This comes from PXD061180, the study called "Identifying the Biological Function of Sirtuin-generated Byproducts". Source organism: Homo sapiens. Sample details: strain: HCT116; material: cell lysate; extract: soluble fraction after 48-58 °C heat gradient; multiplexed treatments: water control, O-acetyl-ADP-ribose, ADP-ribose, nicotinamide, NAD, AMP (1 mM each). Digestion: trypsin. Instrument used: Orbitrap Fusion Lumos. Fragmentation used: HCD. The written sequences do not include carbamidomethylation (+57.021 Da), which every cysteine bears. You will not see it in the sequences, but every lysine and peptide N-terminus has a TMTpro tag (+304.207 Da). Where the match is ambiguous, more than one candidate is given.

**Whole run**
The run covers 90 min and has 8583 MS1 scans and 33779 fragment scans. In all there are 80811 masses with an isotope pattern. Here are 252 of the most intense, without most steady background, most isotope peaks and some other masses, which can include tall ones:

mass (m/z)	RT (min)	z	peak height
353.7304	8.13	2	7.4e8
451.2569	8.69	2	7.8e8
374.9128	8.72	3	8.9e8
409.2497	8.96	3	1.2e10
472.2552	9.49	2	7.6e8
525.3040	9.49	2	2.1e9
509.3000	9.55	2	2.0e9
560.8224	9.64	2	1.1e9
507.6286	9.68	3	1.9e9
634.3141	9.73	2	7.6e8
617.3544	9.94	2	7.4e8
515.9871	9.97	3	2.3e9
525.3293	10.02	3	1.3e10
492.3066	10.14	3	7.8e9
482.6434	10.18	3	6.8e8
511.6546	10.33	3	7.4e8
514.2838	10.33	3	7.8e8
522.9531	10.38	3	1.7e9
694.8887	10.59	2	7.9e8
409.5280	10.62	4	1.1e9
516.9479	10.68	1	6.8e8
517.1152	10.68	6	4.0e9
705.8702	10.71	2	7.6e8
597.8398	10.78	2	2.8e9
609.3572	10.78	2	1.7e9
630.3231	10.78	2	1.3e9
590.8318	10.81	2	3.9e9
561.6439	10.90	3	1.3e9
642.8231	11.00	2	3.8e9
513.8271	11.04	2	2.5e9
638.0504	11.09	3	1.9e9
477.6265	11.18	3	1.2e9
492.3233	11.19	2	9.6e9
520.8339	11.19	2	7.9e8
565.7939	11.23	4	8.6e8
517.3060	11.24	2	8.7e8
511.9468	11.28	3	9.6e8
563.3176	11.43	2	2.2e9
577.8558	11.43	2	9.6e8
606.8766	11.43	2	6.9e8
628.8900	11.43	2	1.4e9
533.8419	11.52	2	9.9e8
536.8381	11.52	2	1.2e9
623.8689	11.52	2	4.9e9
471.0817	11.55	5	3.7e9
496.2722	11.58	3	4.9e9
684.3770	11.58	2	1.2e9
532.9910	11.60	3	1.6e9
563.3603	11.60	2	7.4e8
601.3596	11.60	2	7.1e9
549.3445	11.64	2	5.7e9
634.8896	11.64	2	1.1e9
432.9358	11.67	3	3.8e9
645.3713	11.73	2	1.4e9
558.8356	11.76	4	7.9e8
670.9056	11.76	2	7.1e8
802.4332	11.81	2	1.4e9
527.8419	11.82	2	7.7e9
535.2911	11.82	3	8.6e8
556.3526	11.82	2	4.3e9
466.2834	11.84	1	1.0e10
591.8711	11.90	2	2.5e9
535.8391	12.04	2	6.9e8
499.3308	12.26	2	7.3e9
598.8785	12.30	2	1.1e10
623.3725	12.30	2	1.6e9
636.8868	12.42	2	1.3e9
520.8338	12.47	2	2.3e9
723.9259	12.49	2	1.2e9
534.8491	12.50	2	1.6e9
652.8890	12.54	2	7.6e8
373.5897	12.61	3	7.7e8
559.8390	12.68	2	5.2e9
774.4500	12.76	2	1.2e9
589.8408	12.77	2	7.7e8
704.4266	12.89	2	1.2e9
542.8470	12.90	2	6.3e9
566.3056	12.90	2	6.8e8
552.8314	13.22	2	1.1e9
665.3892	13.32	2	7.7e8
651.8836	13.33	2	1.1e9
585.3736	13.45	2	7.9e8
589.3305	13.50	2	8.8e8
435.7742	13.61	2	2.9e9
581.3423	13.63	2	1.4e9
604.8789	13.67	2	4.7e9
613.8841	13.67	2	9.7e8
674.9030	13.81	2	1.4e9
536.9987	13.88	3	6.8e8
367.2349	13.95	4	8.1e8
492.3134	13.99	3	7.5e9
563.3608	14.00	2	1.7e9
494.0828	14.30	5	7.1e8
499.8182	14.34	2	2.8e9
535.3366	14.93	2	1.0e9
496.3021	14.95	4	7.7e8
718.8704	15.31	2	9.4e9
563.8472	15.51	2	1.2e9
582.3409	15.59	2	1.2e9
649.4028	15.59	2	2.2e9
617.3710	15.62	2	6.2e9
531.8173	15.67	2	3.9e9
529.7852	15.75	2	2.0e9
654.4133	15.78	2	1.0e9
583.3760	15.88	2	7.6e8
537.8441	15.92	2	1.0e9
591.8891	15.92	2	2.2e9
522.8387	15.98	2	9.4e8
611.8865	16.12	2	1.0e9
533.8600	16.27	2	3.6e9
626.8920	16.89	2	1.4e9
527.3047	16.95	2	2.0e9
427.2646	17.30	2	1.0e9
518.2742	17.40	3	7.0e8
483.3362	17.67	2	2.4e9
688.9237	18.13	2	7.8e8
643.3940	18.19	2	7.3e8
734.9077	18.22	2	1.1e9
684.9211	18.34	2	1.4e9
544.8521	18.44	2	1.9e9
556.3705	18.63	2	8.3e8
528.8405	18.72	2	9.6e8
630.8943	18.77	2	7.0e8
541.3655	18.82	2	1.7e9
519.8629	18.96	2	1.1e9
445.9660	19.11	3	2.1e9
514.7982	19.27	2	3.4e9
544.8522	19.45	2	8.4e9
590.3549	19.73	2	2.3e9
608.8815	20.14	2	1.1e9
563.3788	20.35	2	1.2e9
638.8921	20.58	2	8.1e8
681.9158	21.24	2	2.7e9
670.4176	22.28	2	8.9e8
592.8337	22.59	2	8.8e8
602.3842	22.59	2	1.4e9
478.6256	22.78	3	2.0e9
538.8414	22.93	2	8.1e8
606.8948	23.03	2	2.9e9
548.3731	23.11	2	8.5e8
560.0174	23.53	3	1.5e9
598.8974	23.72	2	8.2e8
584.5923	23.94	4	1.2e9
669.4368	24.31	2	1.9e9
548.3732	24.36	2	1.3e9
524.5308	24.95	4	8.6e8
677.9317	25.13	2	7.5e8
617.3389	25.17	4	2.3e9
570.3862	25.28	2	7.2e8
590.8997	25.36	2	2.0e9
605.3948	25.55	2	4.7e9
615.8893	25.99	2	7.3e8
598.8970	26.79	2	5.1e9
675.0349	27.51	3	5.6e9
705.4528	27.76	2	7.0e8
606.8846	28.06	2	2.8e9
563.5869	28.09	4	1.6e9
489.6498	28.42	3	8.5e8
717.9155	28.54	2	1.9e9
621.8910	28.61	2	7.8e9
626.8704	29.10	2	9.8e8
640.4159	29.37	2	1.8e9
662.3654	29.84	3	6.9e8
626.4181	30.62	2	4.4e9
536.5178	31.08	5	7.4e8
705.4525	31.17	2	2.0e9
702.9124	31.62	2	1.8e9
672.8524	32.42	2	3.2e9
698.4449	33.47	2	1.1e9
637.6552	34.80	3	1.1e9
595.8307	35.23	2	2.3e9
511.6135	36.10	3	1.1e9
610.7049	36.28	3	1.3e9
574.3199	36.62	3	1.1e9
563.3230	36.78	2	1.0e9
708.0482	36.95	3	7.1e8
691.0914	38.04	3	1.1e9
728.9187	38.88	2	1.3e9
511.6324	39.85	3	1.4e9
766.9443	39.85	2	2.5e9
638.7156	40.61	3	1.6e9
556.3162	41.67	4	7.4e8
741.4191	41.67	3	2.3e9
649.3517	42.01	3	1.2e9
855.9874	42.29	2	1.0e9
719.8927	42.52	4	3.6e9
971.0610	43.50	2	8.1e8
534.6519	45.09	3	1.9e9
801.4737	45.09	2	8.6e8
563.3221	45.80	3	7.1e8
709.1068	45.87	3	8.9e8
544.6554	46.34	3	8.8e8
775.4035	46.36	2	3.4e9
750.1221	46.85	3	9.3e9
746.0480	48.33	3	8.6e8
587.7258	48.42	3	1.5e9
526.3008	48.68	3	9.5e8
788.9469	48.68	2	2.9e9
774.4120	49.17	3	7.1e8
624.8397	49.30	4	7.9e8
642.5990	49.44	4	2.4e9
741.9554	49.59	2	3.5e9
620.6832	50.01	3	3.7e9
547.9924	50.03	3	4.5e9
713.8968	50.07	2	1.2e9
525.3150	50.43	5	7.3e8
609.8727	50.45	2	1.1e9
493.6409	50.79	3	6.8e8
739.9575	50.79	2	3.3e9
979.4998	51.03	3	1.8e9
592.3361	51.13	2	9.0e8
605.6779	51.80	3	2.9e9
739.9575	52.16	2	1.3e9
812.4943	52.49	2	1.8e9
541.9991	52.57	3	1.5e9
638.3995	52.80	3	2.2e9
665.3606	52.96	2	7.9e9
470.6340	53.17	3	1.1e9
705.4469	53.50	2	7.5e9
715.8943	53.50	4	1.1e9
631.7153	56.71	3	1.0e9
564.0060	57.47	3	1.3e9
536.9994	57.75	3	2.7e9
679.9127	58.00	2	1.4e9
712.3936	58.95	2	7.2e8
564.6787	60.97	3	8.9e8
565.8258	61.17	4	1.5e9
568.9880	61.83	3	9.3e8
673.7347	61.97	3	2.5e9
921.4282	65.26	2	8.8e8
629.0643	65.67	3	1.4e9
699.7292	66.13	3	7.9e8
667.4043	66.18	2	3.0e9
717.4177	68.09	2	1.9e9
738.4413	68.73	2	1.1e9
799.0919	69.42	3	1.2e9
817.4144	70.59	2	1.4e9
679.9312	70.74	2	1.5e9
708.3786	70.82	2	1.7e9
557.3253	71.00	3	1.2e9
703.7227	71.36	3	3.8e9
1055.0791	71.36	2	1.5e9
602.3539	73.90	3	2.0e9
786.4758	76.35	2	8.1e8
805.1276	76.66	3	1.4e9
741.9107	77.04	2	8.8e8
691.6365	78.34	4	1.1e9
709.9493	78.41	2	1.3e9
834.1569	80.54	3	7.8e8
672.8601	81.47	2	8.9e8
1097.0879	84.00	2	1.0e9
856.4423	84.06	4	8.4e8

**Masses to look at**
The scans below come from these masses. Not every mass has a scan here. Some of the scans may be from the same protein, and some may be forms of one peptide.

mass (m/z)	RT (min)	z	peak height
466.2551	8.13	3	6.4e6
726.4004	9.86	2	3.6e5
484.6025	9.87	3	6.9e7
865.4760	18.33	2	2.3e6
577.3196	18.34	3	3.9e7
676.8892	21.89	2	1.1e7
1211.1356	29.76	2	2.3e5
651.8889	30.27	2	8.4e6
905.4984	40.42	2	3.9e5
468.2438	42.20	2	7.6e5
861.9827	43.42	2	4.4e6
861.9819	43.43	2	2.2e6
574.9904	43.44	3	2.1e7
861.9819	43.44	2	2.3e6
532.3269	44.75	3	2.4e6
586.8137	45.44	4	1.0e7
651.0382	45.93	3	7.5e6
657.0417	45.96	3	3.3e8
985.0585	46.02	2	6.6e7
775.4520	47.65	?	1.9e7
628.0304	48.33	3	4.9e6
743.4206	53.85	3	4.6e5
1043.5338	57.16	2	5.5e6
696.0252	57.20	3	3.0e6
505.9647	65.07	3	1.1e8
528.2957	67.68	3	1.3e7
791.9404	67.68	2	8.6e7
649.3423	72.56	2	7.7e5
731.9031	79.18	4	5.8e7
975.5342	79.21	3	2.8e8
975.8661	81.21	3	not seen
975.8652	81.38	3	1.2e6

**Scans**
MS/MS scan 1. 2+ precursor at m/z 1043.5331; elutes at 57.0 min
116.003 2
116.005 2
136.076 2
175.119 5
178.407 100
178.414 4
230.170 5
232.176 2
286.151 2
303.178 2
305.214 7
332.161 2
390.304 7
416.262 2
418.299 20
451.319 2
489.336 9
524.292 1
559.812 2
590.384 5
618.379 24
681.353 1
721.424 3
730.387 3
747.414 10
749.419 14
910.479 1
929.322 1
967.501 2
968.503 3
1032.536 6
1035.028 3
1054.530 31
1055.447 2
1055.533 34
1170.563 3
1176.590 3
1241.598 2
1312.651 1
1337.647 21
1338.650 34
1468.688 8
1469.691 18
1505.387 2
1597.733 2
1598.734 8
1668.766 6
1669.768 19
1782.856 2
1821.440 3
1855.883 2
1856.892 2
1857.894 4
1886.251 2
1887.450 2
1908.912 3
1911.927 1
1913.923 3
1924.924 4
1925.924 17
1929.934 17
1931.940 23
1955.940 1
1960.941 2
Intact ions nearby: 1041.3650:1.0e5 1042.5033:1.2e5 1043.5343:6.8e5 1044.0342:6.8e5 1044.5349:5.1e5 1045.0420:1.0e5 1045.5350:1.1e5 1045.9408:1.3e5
Assigned peaks: y1 = 175.119, y3 = 303.178, y4 = 416.262, y7 = 747.414, y8 = 910.479, y9 = 967.501, y10 = 1054.530, y13 = 1337.647, y14 = 1468.688, y15 = 1597.733, y16 = 1668.766, b1 = 418.299, b2 = 489.336, b3 = 618.379, b4 = 749.419, b7 = 1032.536, b9 = 1176.590, y3-NH3 = 286.151, y7-NH3 = 730.387, a1 = 390.304, a3 = 590.384, a4 = 721.424, precursor-NH3^2 = 1035.028, int. YPA = 332.161, imm. Y = 136.076, intact tag = 305.214, y10 M+1 = 1055.533, y13 M+1 = 1338.650
What it could be:
  LAEMPADSGYPAYLGAR (high)

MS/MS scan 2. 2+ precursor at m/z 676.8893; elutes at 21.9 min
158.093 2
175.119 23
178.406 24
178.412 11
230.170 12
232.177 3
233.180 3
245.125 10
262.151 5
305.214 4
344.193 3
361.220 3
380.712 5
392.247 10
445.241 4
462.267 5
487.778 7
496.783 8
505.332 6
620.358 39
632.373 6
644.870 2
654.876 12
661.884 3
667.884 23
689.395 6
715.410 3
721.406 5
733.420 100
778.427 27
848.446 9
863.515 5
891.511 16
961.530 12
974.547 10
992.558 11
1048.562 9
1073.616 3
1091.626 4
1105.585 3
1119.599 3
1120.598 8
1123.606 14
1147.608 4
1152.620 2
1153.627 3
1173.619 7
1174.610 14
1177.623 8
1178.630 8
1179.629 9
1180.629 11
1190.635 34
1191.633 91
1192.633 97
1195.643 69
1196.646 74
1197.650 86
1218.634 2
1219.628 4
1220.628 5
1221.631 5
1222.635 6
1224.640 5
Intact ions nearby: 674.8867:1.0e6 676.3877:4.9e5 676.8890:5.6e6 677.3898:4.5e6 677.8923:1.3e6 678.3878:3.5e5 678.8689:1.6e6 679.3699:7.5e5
Assigned peaks: y1 = 175.119, y2 = 262.151, y3 = 361.220, y4 = 462.267, y6 = 632.373, y7 = 733.420, y8 = 848.446, y9 = 961.530, b1 = 392.247, b2 = 505.332, b3 = 620.358, b4 = 721.406, b5 = 778.427, b6 = 891.511, b7 = 992.558, b8 = 1091.626, y1-NH3 = 158.093, y2-NH3 = 245.125, y3-NH3 = 344.193, y4-NH3 = 445.241, y7-H2O = 715.410, b7-H2O = 974.547, b8-H2O = 1073.616, a6 = 863.515, precursor-H2O^2 = 667.884, intact tag = 305.214
What it could be:
  SIDTGITVSR (high)

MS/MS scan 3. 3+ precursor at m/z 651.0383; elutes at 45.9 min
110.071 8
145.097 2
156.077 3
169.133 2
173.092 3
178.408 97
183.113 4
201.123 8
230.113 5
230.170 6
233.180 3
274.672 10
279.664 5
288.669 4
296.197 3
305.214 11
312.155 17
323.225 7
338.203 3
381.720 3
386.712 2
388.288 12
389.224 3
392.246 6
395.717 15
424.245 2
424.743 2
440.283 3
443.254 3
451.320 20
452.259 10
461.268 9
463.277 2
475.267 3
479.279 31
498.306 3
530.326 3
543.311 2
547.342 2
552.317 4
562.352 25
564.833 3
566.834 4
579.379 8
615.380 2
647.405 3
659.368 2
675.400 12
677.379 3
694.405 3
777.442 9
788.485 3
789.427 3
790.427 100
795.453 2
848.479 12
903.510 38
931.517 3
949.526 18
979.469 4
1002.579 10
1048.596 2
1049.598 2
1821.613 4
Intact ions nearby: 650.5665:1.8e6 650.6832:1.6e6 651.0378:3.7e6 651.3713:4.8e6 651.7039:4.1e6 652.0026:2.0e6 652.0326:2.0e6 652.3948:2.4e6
Assigned peaks: y1 = 451.320, y2 = 579.379, y3 = 694.405, y4 = 777.442, y4^2 = 389.224, y5 = 848.479, y5^2 = 424.743, y6 = 949.526, y6^2 = 475.267, y7 = 1048.596, b1 = 392.246, b2 = 479.279, b4 = 675.400, b5 = 790.427, b6 = 903.510, b7 = 1002.579, y2-NH3 = 562.352, y3-NH3 = 677.379, y6-H2O = 931.517, b2-H2O = 461.268, a4 = 647.405, int. TA-CO = 145.097, int. TA = 173.092, int. VT-H2O = 183.113, int. VT = 201.123, int. PVD = 312.155, intact tag = 305.214, y7 M+1 = 1049.598
What it could be:
  SSPVDLVTAT[Dehydrated]DQK (medium)

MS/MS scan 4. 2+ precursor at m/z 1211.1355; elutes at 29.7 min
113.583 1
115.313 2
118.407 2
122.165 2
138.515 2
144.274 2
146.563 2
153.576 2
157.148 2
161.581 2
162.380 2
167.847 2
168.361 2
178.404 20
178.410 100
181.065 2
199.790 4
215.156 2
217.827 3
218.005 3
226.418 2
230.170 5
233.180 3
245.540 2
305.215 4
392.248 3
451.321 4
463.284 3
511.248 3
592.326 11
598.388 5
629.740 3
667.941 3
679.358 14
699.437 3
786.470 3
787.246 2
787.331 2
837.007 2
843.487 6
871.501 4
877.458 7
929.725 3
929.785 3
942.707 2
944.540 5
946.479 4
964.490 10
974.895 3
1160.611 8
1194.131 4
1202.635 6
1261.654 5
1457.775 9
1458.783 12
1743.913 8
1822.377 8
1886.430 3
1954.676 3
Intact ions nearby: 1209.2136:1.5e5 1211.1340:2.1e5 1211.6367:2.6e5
Assigned peaks: y1 = 451.321, y2 = 598.388, y3 = 699.437, y4 = 786.470, y5 = 843.487, y6 = 944.540, y11 = 1457.775, b1 = 392.248, b2 = 463.284, b3 = 592.326, b4 = 679.358, b6 = 877.458, b7 = 964.490, b9 = 1160.611, b10 = 1261.654, b7-H2O = 946.479, intact tag = 305.215, y11 M+1 = 1458.783
What it could be:
  SAESPTSPVTSETGSTFK (high)

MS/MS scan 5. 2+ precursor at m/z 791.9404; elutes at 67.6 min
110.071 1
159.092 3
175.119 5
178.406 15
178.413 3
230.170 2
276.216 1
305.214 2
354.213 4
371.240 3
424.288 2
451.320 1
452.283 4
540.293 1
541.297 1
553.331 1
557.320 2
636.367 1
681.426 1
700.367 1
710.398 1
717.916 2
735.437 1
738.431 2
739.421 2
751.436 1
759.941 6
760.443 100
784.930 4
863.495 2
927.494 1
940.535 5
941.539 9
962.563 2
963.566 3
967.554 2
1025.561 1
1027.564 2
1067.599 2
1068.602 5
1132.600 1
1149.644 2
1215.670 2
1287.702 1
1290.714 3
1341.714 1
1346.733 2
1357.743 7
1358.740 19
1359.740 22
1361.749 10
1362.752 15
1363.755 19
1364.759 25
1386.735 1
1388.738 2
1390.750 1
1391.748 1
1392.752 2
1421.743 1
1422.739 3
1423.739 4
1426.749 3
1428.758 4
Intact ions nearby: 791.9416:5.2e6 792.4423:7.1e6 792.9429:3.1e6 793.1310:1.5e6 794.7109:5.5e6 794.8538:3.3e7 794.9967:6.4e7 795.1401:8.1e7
Assigned peaks: y1 = 175.119, y3 = 371.240, y4 = 557.320, b1 = 452.283, b2 = 553.331, b3 = 700.367, b5 = 927.494, y3-NH3 = 354.213, y4-NH3 = 540.293, y9-CH4SO = 1067.599, b3-CH4SO = 636.367, b4-CH4SO = 735.437, b5-CH4SO = 863.495, b6-CH4SO = 962.563, b9-H2O = 1390.750, b9-NH3 = 1391.748, a1 = 424.288, precursor-CH4SO^2 = 759.941, imm. W = 159.092, intact tag = 305.214, b9-NH3 M+1 = 1392.752
What it could be:
  FTM[Oxidation]VQVWPVR (fairly high)

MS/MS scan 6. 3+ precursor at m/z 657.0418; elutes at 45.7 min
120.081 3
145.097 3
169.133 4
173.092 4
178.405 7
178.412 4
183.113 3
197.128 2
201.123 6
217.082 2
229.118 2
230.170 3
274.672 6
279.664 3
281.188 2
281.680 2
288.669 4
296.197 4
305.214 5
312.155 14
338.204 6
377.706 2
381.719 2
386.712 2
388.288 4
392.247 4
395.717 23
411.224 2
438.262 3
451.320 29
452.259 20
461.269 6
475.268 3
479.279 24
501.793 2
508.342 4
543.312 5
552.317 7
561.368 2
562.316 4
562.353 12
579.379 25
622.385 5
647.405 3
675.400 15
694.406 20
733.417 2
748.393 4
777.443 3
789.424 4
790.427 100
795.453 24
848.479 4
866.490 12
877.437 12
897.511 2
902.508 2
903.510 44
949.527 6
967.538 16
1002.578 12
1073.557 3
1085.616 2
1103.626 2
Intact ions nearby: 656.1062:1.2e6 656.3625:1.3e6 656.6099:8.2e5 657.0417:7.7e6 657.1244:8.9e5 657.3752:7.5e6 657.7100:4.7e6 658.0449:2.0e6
Assigned peaks: y1 = 451.320, y2 = 579.379, y3 = 694.406, y4 = 795.453, y5 = 866.490, y6 = 967.538, b1 = 392.247, b2 = 479.279, b4 = 675.400, b5 = 790.427, b6 = 903.510, b7 = 1002.578, b8 = 1103.626, y2-H2O = 561.368, y2-NH3 = 562.353, y2-NH3^2 = 281.680, y4-H2O = 777.443, y5-H2O = 848.479, y6-H2O = 949.527, y6-H2O^2 = 475.268, b2-H2O = 461.269, b8-H2O = 1085.616, a4 = 647.405, int. TA-CO = 145.097, int. PV-CO = 169.133, int. TA = 173.092, int. VT-H2O = 183.113, int. PV = 197.128, int. VT = 201.123, int. TD = 217.082, int. DL = 229.118, int. PVD = 312.155, intact tag = 305.214
What it could be:
  SSPVDLVTATDQK (high)

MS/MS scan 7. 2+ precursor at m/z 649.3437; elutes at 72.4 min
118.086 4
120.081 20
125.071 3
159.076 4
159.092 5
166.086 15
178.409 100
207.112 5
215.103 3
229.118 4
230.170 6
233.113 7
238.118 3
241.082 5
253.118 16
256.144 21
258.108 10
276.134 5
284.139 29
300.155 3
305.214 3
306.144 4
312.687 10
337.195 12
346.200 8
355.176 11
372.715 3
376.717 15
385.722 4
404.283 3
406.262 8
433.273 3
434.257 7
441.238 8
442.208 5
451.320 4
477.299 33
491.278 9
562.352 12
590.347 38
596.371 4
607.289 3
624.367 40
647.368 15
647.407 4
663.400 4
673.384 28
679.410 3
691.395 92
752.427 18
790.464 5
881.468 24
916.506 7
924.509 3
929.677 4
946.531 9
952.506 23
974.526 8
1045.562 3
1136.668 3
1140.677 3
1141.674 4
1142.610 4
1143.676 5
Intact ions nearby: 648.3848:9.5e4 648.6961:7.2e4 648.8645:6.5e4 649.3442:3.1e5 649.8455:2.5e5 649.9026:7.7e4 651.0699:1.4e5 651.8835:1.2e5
Assigned peaks: y1 = 166.086, y2 = 253.118, y5 = 607.289, b1 = 434.257, b2 = 491.278, b3 = 590.347, b4 = 691.395, b6 = 974.526, b7 = 1045.562, y3-H2O = 306.144, b4-H2O = 673.384, a1 = 406.262, a3 = 562.352, a4 = 663.400, a6 = 946.531, int. PWA = 355.176, int. PWAS = 442.208, imm. F = 120.081, imm. W = 159.092, intact tag = 305.214
What it could be:
  EGVTPWASF (high)

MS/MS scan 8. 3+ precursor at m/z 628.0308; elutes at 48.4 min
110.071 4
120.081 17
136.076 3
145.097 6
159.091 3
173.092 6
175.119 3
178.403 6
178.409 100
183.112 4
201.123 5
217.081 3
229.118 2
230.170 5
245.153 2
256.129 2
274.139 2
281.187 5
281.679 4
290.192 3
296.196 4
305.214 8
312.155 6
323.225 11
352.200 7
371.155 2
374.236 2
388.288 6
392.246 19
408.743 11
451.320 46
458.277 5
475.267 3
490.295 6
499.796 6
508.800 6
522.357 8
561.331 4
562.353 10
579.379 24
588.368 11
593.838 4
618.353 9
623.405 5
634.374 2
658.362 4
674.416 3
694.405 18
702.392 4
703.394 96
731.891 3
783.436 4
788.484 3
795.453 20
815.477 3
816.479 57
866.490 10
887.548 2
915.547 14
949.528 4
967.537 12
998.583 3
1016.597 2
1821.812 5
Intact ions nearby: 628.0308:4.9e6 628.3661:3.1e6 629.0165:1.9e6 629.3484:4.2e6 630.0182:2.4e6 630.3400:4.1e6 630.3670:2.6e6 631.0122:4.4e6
Against scan 6, the neutral mass is about 87.03 Da lighter. The peaks in common include that scan's b1, y1, y2, y3, y4, y5 and y6. Moved by the same mass: that scan's b4 to 588.368 (b3 here), b5 to 703.394 (b4 here), b6 to 816.479 (b5 here), b7 to 915.547 (b6 here), b8 to 1016.597 (b7 here).
Assigned peaks: y1 = 451.320, y2 = 579.379, y2^2 = 290.192, y3 = 694.405, y4 = 795.453, y5 = 866.490, y6 = 967.537, b1 = 392.246, b3 = 588.368, b4 = 703.394, b5 = 816.479, b6 = 915.547, b7 = 1016.597, y2-NH3 = 562.353, y2-NH3^2 = 281.679, y6-H2O = 949.528, y6-H2O^2 = 475.267, b7-H2O = 998.583, a5 = 788.484, a6 = 887.548, int. TA-CO = 145.097, int. TA = 173.092, int. VT-H2O = 183.112, int. VT = 201.123, int. TD = 217.081, int. DL = 229.118, int. TAT-H2O = 256.129, int. TAT = 274.139, int. PVD = 312.155, intact tag = 305.214
What it could be:
  SPVDLVTATDQK (high)

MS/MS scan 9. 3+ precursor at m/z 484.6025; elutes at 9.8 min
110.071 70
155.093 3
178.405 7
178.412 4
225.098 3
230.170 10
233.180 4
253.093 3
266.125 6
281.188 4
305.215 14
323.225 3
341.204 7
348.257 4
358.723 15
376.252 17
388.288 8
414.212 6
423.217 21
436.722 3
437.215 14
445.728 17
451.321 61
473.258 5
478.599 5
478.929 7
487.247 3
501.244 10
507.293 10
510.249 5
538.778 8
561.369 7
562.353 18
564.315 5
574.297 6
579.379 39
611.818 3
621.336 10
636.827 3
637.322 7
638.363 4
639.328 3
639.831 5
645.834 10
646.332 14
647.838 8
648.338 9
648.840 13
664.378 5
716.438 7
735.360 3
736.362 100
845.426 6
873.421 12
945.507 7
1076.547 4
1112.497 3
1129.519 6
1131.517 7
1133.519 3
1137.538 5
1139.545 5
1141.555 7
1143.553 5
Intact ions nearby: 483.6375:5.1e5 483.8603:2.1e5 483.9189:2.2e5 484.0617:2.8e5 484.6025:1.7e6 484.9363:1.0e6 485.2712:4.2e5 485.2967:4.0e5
Assigned peaks: y1 = 451.321, y2 = 579.379, y3 = 716.438, y3^2 = 358.723, y6 = 945.507, y6^2 = 473.258, y7 = 1076.547, y7^2 = 538.778, b1 = 376.252, b2 = 507.293, b3 = 564.315, b4 = 621.336, b5 = 736.362, b6 = 873.421, b6^2 = 437.215, b7^2 = 501.244, y2-H2O = 561.369, y2-NH3 = 562.353, a1 = 348.257, a6 = 845.426, precursor-H2O^3 = 478.599, precursor-NH3^3 = 478.929, int. DH-CO = 225.098, int. DH = 253.093, int. HQ = 266.125, imm. H = 110.071, intact tag = 305.215
What it could be:
  AMGGDHQK (high)

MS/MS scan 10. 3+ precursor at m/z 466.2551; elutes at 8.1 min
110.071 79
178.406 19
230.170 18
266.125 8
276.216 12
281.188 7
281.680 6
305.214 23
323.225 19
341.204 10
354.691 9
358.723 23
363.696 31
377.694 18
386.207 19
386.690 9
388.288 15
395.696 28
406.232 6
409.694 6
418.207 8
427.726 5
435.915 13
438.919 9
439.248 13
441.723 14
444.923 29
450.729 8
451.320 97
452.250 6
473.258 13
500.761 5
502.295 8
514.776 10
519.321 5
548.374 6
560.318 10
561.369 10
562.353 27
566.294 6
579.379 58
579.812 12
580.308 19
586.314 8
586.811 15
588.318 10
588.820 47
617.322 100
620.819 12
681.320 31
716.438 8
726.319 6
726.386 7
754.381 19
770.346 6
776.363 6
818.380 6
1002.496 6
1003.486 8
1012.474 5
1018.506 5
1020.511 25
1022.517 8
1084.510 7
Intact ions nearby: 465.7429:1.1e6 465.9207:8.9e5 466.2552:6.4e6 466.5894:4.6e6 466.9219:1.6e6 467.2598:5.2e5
Relative to scan 9, the neutral mass is about 55.04 Da lighter. Recurring here: scan 9's y1, y2, y3, y3^2 and y6^2. Shifted by that mass, divided by the ion's charge: scan 9's b2 to 452.250 (b1 here), b4 to 566.294 (b3 here), b5 to 681.320 (b4 here), b6 to 818.380 (b5 here), b6^2 to 409.694 (b5^2 here).
Assigned peaks: y1 = 451.320, y2 = 579.379, y3 = 716.438, y3^2 = 358.723, y6^2 = 473.258, b1 = 452.250, b3 = 566.294, b4 = 681.320, b5 = 818.380, b5^2 = 409.694, y2-H2O = 561.369, y2-NH3 = 562.353, y2-NH3^2 = 281.680, b3-CH4SO = 502.295, b4-CH4SO = 617.322, b5-CH4SO = 754.381, precursor-CH4SO^3 = 444.923, imm. H = 110.071, intact tag = 305.214
What it could be:
  M[Oxidation]GGDHQK (high)

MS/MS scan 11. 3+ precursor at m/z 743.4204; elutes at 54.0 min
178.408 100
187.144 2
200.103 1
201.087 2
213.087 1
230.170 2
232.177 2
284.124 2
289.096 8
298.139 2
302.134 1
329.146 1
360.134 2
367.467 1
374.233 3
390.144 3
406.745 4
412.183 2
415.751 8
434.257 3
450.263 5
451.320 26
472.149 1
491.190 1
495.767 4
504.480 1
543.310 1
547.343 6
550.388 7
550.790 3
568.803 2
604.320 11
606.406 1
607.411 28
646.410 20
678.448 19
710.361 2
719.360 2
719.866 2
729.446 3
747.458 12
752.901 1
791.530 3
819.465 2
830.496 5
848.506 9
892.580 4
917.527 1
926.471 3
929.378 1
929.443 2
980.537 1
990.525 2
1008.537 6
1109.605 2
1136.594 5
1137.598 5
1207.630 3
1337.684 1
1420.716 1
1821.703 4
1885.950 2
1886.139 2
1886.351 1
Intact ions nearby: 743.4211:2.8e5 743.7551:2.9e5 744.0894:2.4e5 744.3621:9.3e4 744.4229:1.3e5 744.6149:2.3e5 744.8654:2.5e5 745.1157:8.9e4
Assigned peaks: y1 = 451.320, y2 = 550.388, y3 = 607.411, y4 = 678.448, y5 = 791.530, y6 = 892.580, b1 = 434.257, b2 = 547.343, b3 = 646.410, b4 = 747.458, b5 = 848.506, b6 = 1008.537, b7 = 1136.594, b8 = 1207.630, b4-H2O = 729.446, b5-H2O = 830.496, b6-H2O = 990.525, a6 = 980.537, int. QA = 200.103, int. AE = 201.087, int. AET-H2O = 284.124, int. CQ = 289.096, int. AET = 302.134, int. QAE = 329.146, int. CQA = 360.134, int. TCQ = 390.144, int. TTCQ = 491.190, b7 M+1 = 1137.598
What it could be:
  ELVTTCQAETLAGVK (high)

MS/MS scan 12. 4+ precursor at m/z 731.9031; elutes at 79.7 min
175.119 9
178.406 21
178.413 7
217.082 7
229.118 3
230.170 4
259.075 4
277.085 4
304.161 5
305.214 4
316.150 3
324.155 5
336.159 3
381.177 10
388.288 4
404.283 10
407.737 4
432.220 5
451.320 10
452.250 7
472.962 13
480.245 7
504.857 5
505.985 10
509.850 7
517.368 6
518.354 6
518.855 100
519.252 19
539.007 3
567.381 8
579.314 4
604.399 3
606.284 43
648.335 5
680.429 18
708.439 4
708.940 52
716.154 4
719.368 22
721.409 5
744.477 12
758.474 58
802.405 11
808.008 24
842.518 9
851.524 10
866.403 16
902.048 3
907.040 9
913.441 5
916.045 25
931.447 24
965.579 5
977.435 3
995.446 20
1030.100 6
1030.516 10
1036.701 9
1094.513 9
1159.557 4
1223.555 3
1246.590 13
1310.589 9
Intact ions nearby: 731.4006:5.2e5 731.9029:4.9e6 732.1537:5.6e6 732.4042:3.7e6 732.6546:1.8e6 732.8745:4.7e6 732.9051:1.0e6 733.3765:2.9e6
Assigned peaks: y1 = 175.119, y2 = 304.161, y3 = 432.220, y4 = 519.252, y5 = 606.284, y6 = 719.368, y7 = 866.403, y8 = 995.446, y9 = 1094.513, y10 = 1223.555, y11 = 1310.589, b1 = 404.283, b2 = 517.368, b3 = 604.399, b4 = 1036.701, b4^2 = 518.855, b5^2 = 567.381, b7^2 = 680.429, b8^2 = 708.940, b9^2 = 758.474, b10^2 = 808.008, b11^2 = 851.524, b12^2 = 916.045, b13^2 = 965.579, b14^2 = 1030.100, y7-CH4SO = 802.405, y8-CH4SO = 931.447, y8-H2O = 977.435, y9-CH4SO = 1030.516, y10-CH4SO = 1159.557, y11-CH4SO = 1246.590, b4-H2O^2 = 509.850, b11-H2O^2 = 842.518, b12-H2O^2 = 907.040, int. SE = 217.082, int. EV = 229.118, int. EM[Oxidation]-H2O = 259.075, int. EM[Oxidation] = 277.085, int. VSE = 316.150, int. PPE = 324.155, int. PPEG = 381.177, int. PPEGV = 480.245, int. PPEGVV = 579.314, intact tag = 305.214
What it could be:
  VLSKPPEGVVSEVEM[Oxidation]LSSQER (high)

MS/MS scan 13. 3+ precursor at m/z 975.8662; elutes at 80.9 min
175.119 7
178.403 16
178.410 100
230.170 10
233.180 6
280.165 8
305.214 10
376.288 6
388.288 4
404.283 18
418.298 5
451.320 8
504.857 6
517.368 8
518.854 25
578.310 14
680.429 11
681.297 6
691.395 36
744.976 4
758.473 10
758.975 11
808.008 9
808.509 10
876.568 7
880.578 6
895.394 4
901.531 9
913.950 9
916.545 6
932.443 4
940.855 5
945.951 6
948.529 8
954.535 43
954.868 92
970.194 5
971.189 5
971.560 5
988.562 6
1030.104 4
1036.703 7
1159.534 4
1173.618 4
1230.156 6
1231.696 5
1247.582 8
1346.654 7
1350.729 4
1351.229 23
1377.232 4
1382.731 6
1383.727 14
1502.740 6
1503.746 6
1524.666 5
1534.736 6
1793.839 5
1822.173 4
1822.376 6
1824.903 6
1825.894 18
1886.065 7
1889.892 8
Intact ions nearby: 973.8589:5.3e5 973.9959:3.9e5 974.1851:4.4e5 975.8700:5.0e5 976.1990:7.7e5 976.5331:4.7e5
Assigned peaks: y1 = 175.119, b1 = 404.283, b2 = 517.368, b4 = 1036.703, b4^2 = 518.854, b7^2 = 680.429, b9^2 = 758.473, b10^2 = 808.008, b14^2 = 1030.104, y17-CH4SO = 1824.903, a1 = 376.288, intact tag = 305.214, b9^2 M+1 = 758.975, b10^2 M+1 = 808.509, y17-CH4SO M+1 = 1825.894
What it could be:
  VLSKPPEGVVSEVEM[Oxidation]LSSQER with an M+1 precursor (low)
  VLSKPPEGVVSEVEM[Oxidation]LSSQ[Deamidated]ER (very low)

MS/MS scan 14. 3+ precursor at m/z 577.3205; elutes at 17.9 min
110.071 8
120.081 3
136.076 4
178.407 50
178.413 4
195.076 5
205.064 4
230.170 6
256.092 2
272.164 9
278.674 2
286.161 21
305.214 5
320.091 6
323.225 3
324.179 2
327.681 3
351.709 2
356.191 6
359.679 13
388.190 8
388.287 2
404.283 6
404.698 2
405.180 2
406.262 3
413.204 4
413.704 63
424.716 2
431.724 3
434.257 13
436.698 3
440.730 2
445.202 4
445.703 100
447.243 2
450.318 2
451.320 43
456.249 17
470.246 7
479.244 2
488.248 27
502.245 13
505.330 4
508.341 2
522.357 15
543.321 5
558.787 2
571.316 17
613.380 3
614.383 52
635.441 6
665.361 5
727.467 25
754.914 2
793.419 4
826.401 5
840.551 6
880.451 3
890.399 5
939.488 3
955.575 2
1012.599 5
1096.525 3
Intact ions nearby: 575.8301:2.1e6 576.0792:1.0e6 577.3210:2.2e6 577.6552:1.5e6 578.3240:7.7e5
Assigned peaks: y1 = 451.320, y2 = 614.383, y3 = 727.467, y4 = 840.551, y5 = 955.575, y6 = 1012.599, b1 = 434.257, b2 = 571.316, b2^2 = 286.161, b3^2 = 359.679, b4^2 = 388.190, b5 = 890.399, b5^2 = 445.703, b6^2 = 502.245, b7^2 = 558.787, b5-CH4SO = 826.401, b5-H2O^2 = 436.698, b6-CH4SO = 939.488, a1 = 406.262, a2 = 543.321, int. M[Oxidation]G = 205.064, int. M[Oxidation]GD = 320.091, imm. H = 110.071, imm. Y = 136.076, intact tag = 305.214
What it could be:
  EHM[Oxidation]GDILYK (high)

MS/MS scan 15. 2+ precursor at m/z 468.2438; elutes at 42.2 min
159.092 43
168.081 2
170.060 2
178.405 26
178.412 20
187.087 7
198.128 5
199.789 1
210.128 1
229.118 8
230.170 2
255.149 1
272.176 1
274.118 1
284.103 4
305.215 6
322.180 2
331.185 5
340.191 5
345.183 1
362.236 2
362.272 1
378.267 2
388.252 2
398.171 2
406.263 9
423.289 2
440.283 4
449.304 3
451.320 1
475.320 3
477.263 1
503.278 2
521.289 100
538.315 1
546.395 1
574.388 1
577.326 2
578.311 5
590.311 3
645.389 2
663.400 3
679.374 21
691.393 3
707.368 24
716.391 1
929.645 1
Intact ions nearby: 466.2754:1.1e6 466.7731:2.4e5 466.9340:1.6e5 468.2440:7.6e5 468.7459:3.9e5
Assigned peaks: no ion series assigned
What it could be: unknown

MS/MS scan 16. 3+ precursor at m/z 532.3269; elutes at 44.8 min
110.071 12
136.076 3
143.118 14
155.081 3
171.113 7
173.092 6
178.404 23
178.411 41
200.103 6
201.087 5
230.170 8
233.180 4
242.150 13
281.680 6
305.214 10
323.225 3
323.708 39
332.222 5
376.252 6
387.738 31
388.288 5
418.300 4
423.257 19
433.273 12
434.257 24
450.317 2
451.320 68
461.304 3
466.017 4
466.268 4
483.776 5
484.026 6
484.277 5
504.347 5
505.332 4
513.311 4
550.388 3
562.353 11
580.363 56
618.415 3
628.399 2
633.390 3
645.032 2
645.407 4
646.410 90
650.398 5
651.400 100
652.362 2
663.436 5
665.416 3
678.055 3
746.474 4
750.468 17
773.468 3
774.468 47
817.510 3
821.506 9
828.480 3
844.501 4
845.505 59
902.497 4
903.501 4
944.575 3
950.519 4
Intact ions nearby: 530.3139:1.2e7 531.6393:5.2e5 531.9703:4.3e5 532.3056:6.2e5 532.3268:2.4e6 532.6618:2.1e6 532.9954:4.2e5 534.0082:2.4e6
Assigned peaks: y1 = 451.320, y2 = 580.363, y3 = 651.400, y4 = 750.468, y5 = 821.506, b1 = 434.257, b3 = 646.410, b4 = 774.468, b5 = 845.505, b6 = 944.575, y2-H2O = 562.353, y2-H2O^2 = 281.680, y3-H2O = 633.390, b3-H2O = 628.399, b5-NH3 = 828.480, a2 = 505.332, a3 = 618.415, a4 = 746.474, a5 = 817.510, int. AV-CO = 143.118, int. AV = 171.113, int. AE-CO = 173.092, int. QA = 200.103, int. AE = 201.087, int. LQ = 242.150, intact tag = 305.214
What it could be:
  EVLQAVAEK (high)

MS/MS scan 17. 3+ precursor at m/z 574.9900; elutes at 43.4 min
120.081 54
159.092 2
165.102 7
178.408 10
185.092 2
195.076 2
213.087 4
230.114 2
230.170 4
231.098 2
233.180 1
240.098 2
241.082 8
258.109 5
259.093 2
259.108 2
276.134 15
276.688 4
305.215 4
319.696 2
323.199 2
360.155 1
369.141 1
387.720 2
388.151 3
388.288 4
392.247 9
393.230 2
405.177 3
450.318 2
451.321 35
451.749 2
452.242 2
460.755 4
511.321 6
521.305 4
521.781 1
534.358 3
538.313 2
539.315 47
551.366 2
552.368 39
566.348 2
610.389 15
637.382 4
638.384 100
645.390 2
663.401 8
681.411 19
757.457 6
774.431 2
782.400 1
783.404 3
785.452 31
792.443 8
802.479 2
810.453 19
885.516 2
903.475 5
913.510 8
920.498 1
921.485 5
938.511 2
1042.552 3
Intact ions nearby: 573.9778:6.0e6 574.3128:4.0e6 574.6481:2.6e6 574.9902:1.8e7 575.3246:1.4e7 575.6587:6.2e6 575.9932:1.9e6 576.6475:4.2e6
Assigned peaks: y1 = 451.321, y2 = 552.368, y2^2 = 276.688, y3 = 681.411, y4 = 810.453, y5 = 938.511, b1 = 392.247, b2 = 539.315, b3 = 638.384, b4 = 785.452, b5 = 913.510, b6 = 1042.552, y2-H2O = 534.358, y3-H2O = 663.401, y4-H2O = 792.443, y5-H2O = 920.498, y5-NH3 = 921.485, y5-H2O^2 = 460.755, b2-H2O = 521.305, a2 = 511.321, a3 = 610.389, a4 = 757.457, a5 = 885.516, int. ET-H2O = 213.087, int. QE-CO = 230.114, int. ET = 231.098, int. QE-H2O = 240.098, int. EE-H2O = 241.082, int. QE = 258.109, int. EE = 259.093, int. FQ = 276.134, int. FQE = 405.177, imm. F = 120.081, intact tag = 305.215
What it could be:
  SFVFQEETK (high)

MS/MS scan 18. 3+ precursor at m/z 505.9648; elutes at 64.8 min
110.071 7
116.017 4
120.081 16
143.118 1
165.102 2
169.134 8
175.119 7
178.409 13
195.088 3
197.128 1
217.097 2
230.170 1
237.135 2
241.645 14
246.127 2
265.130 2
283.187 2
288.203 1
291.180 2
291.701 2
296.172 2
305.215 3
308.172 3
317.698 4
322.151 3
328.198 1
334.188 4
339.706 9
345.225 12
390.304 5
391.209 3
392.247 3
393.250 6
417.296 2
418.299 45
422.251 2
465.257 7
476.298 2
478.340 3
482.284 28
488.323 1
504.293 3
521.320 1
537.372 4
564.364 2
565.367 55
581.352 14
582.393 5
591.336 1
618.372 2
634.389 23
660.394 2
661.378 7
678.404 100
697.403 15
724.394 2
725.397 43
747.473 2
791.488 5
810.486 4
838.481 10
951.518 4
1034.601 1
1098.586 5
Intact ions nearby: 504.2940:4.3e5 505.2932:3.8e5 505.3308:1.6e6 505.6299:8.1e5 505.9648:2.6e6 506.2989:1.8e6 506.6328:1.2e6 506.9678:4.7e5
Assigned peaks: y1 = 175.119, y2 = 288.203, y3 = 345.225, y4 = 482.284, y4^2 = 241.645, y5 = 581.352, y5^2 = 291.180, y6 = 678.404, y6^2 = 339.706, y7 = 791.488, y8 = 951.518, y9 = 1098.586, b1 = 418.299, b2 = 565.367, b3 = 725.397, b4 = 838.481, b6 = 1034.601, y3-NH3 = 328.198, y4-NH3 = 465.257, y6-NH3 = 661.378, a1 = 390.304, a2 = 537.372, a3 = 697.403, a4 = 810.486, int. PV-CO = 169.134, int. HG = 195.088, int. PV = 197.128, int. VH = 237.135, int. HGI = 308.172, int. PVH = 334.188, int. PVHG = 391.209, int. PVHGI = 504.293, imm. H = 110.071, imm. F = 120.081, intact tag = 305.215
What it could be:
  LFCIPVHGIR (high)

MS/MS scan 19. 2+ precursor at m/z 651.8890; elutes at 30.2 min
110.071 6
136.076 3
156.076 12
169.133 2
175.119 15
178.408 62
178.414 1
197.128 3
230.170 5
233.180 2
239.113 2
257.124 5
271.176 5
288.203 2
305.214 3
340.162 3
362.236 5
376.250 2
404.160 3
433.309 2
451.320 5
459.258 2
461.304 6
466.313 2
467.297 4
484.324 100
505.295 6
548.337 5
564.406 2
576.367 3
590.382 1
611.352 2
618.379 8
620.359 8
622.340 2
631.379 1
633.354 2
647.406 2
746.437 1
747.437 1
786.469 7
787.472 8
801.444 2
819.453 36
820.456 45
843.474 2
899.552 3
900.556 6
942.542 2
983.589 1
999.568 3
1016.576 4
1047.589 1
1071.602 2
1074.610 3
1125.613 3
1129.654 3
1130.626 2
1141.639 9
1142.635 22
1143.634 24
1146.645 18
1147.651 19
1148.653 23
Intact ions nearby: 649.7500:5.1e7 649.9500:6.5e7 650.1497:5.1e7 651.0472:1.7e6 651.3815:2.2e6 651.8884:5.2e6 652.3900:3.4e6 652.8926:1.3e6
Assigned peaks: y1 = 175.119, y2 = 288.203, y4 = 484.324, b1 = 362.236, b2 = 461.304, b3 = 548.337, b4 = 647.406, b6 = 819.453, y2-NH3 = 271.176, y4-H2O = 466.313, y4-NH3 = 467.297, b6-H2O = 801.444, a2 = 433.309, intact tag = 305.214
What it could be:
  GVSVGDPVLR (high)

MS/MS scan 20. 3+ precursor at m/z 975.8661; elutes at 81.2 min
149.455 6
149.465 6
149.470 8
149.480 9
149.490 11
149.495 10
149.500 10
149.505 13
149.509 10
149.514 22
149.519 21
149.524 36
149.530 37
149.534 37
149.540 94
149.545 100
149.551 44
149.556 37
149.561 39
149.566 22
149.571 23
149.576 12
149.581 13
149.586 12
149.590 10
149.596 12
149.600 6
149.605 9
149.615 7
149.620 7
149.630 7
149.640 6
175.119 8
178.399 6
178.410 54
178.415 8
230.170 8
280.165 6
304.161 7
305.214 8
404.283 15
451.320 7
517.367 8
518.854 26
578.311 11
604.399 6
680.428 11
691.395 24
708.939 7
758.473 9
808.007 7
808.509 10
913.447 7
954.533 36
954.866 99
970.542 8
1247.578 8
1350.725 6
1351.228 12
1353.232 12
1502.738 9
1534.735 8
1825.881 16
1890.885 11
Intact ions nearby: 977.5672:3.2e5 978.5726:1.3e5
Assigned peaks: y1 = 175.119, y2 = 304.161, b1 = 404.283, b2 = 517.367, b3 = 604.399, b4^2 = 518.854, b7^2 = 680.428, b8^2 = 708.939, b9^2 = 758.473, b10^2 = 808.007, intact tag = 305.214, b10^2 M+1 = 808.509
What it could be:
  VLSKPPEGVVSEVEM[Oxidation]LSSQER with an M+1 precursor (medium)
  VLSKPPEGVVSEVEM[Oxidation]LSSQ[Deamidated]ER (very low)

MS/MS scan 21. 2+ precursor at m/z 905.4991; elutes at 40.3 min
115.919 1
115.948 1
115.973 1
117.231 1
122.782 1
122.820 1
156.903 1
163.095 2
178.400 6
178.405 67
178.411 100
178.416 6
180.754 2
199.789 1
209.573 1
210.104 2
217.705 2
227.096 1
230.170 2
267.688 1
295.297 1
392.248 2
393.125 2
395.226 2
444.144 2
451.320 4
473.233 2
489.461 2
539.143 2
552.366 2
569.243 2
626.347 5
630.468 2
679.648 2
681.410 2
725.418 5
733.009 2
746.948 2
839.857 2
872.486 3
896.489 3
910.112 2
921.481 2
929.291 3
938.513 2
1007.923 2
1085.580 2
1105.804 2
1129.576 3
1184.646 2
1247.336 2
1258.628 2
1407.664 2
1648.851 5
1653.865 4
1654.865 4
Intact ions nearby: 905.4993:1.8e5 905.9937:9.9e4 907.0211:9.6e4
Compared with scan 17, the neutral mass is about 87.04 Da heavier. Shared peaks include scan 17's b1, y1, y2, y3 and y5. Shifted by that mass: that scan's b2 to 626.347 (b3 here), b3 to 725.418 (b4 here), b4 to 872.486 (b5 here), b6 to 1129.576 (b7 here).
Assigned peaks: y1 = 451.320, y2 = 552.366, y3 = 681.410, y5 = 938.513, y6 = 1085.580, y7 = 1184.646, b1 = 392.248, b3 = 626.347, b4 = 725.418, b5 = 872.486, b7 = 1129.576, b8 = 1258.628, y5-NH3 = 921.481, precursor-H2O^2 = 896.489
What it could be:
  SSFVFQEETK (fairly high)

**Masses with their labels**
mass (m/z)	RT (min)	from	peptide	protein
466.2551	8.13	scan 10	M[Oxidation]GGDHQK	AKAP12
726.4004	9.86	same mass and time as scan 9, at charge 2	AMGGDHQK	AKAP12
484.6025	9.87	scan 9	AMGGDHQK	AKAP12
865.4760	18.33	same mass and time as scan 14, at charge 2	EHM[Oxidation]GDILYK	ATP6V1A
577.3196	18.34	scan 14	EHM[Oxidation]GDILYK	ATP6V1A
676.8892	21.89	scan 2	SIDTGITVSR	AKAP12
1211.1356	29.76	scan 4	SAESPTSPVTSETGSTFK	AKAP12
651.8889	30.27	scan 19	GVSVGDPVLR	ATP6V1A
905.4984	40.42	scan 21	SSFVFQEETK	AKAP12
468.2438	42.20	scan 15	unknown	-
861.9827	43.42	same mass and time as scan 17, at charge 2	SFVFQEETK	AKAP12
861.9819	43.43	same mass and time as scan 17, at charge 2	SFVFQEETK	AKAP12
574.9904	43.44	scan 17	SFVFQEETK	AKAP12
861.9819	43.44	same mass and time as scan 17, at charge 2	SFVFQEETK	AKAP12
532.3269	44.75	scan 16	EVLQAVAEK	AKAP12
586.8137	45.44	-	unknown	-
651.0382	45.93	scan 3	SSPVDLVTAT[Dehydrated]DQK (uncertain)	IMPA1, if the peptide is right
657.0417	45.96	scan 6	SSPVDLVTATDQK	IMPA1
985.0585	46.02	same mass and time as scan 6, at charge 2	SSPVDLVTATDQK	IMPA1
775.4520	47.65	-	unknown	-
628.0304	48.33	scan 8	SPVDLVTATDQK	IMPA1
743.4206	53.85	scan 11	ELVTTCQAETLAGVK	AKAP12
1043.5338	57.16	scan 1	LAEMPADSGYPAYLGAR	ATP6V1A
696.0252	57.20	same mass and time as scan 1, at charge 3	LAEMPADSGYPAYLGAR	ATP6V1A
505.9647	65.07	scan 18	LFCIPVHGIR	IMPA1
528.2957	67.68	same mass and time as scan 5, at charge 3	FTM[Oxidation]VQVWPVR	ATP6V1A
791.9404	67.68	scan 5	FTM[Oxidation]VQVWPVR	ATP6V1A
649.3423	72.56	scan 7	EGVTPWASF	AKAP12
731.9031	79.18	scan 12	VLSKPPEGVVSEVEM[Oxidation]LSSQER	AKAP12
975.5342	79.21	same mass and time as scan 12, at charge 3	VLSKPPEGVVSEVEM[Oxidation]LSSQER	AKAP12
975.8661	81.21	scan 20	VLSKPPEGVVSEVEM[Oxidation]LSSQER with an M+1 precursor (uncertain)	AKAP12, if the peptide is right
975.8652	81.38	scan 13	VLSKPPEGVVSEVEM[Oxidation]LSSQER with an M+1 precursor (only a guess)	AKAP12, if the peptide is right

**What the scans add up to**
- Scans 1, 5, 14 and 19: 4 peptides of V-type proton ATPase catalytic subunit A (ATP6V1A, P38606). These scans cover residues 72-81, 203-212, 365-381 and 572-580 of its 617 residues.
- Scans 2, 4, 7, 9, 10, 11, 12, 16, 17 and 21: 10 peptides of A-kinase anchor protein 12 (AKAP12, Q02952). These scans cover residues 280-297, 488-508, 605-613, 706-713, 1041-1049, 1134-1148, 1225-1234 and 1287-1296 of its 1782 residues. Scans 13 and 20 may belong here too.
- Scans 6, 8 and 18: 3 peptides of Inositol monophosphatase 1 (IMPA1, P29218). These scans cover residues 37-49 and 182-191 of its 277 residues. Scan 3 may belong here too.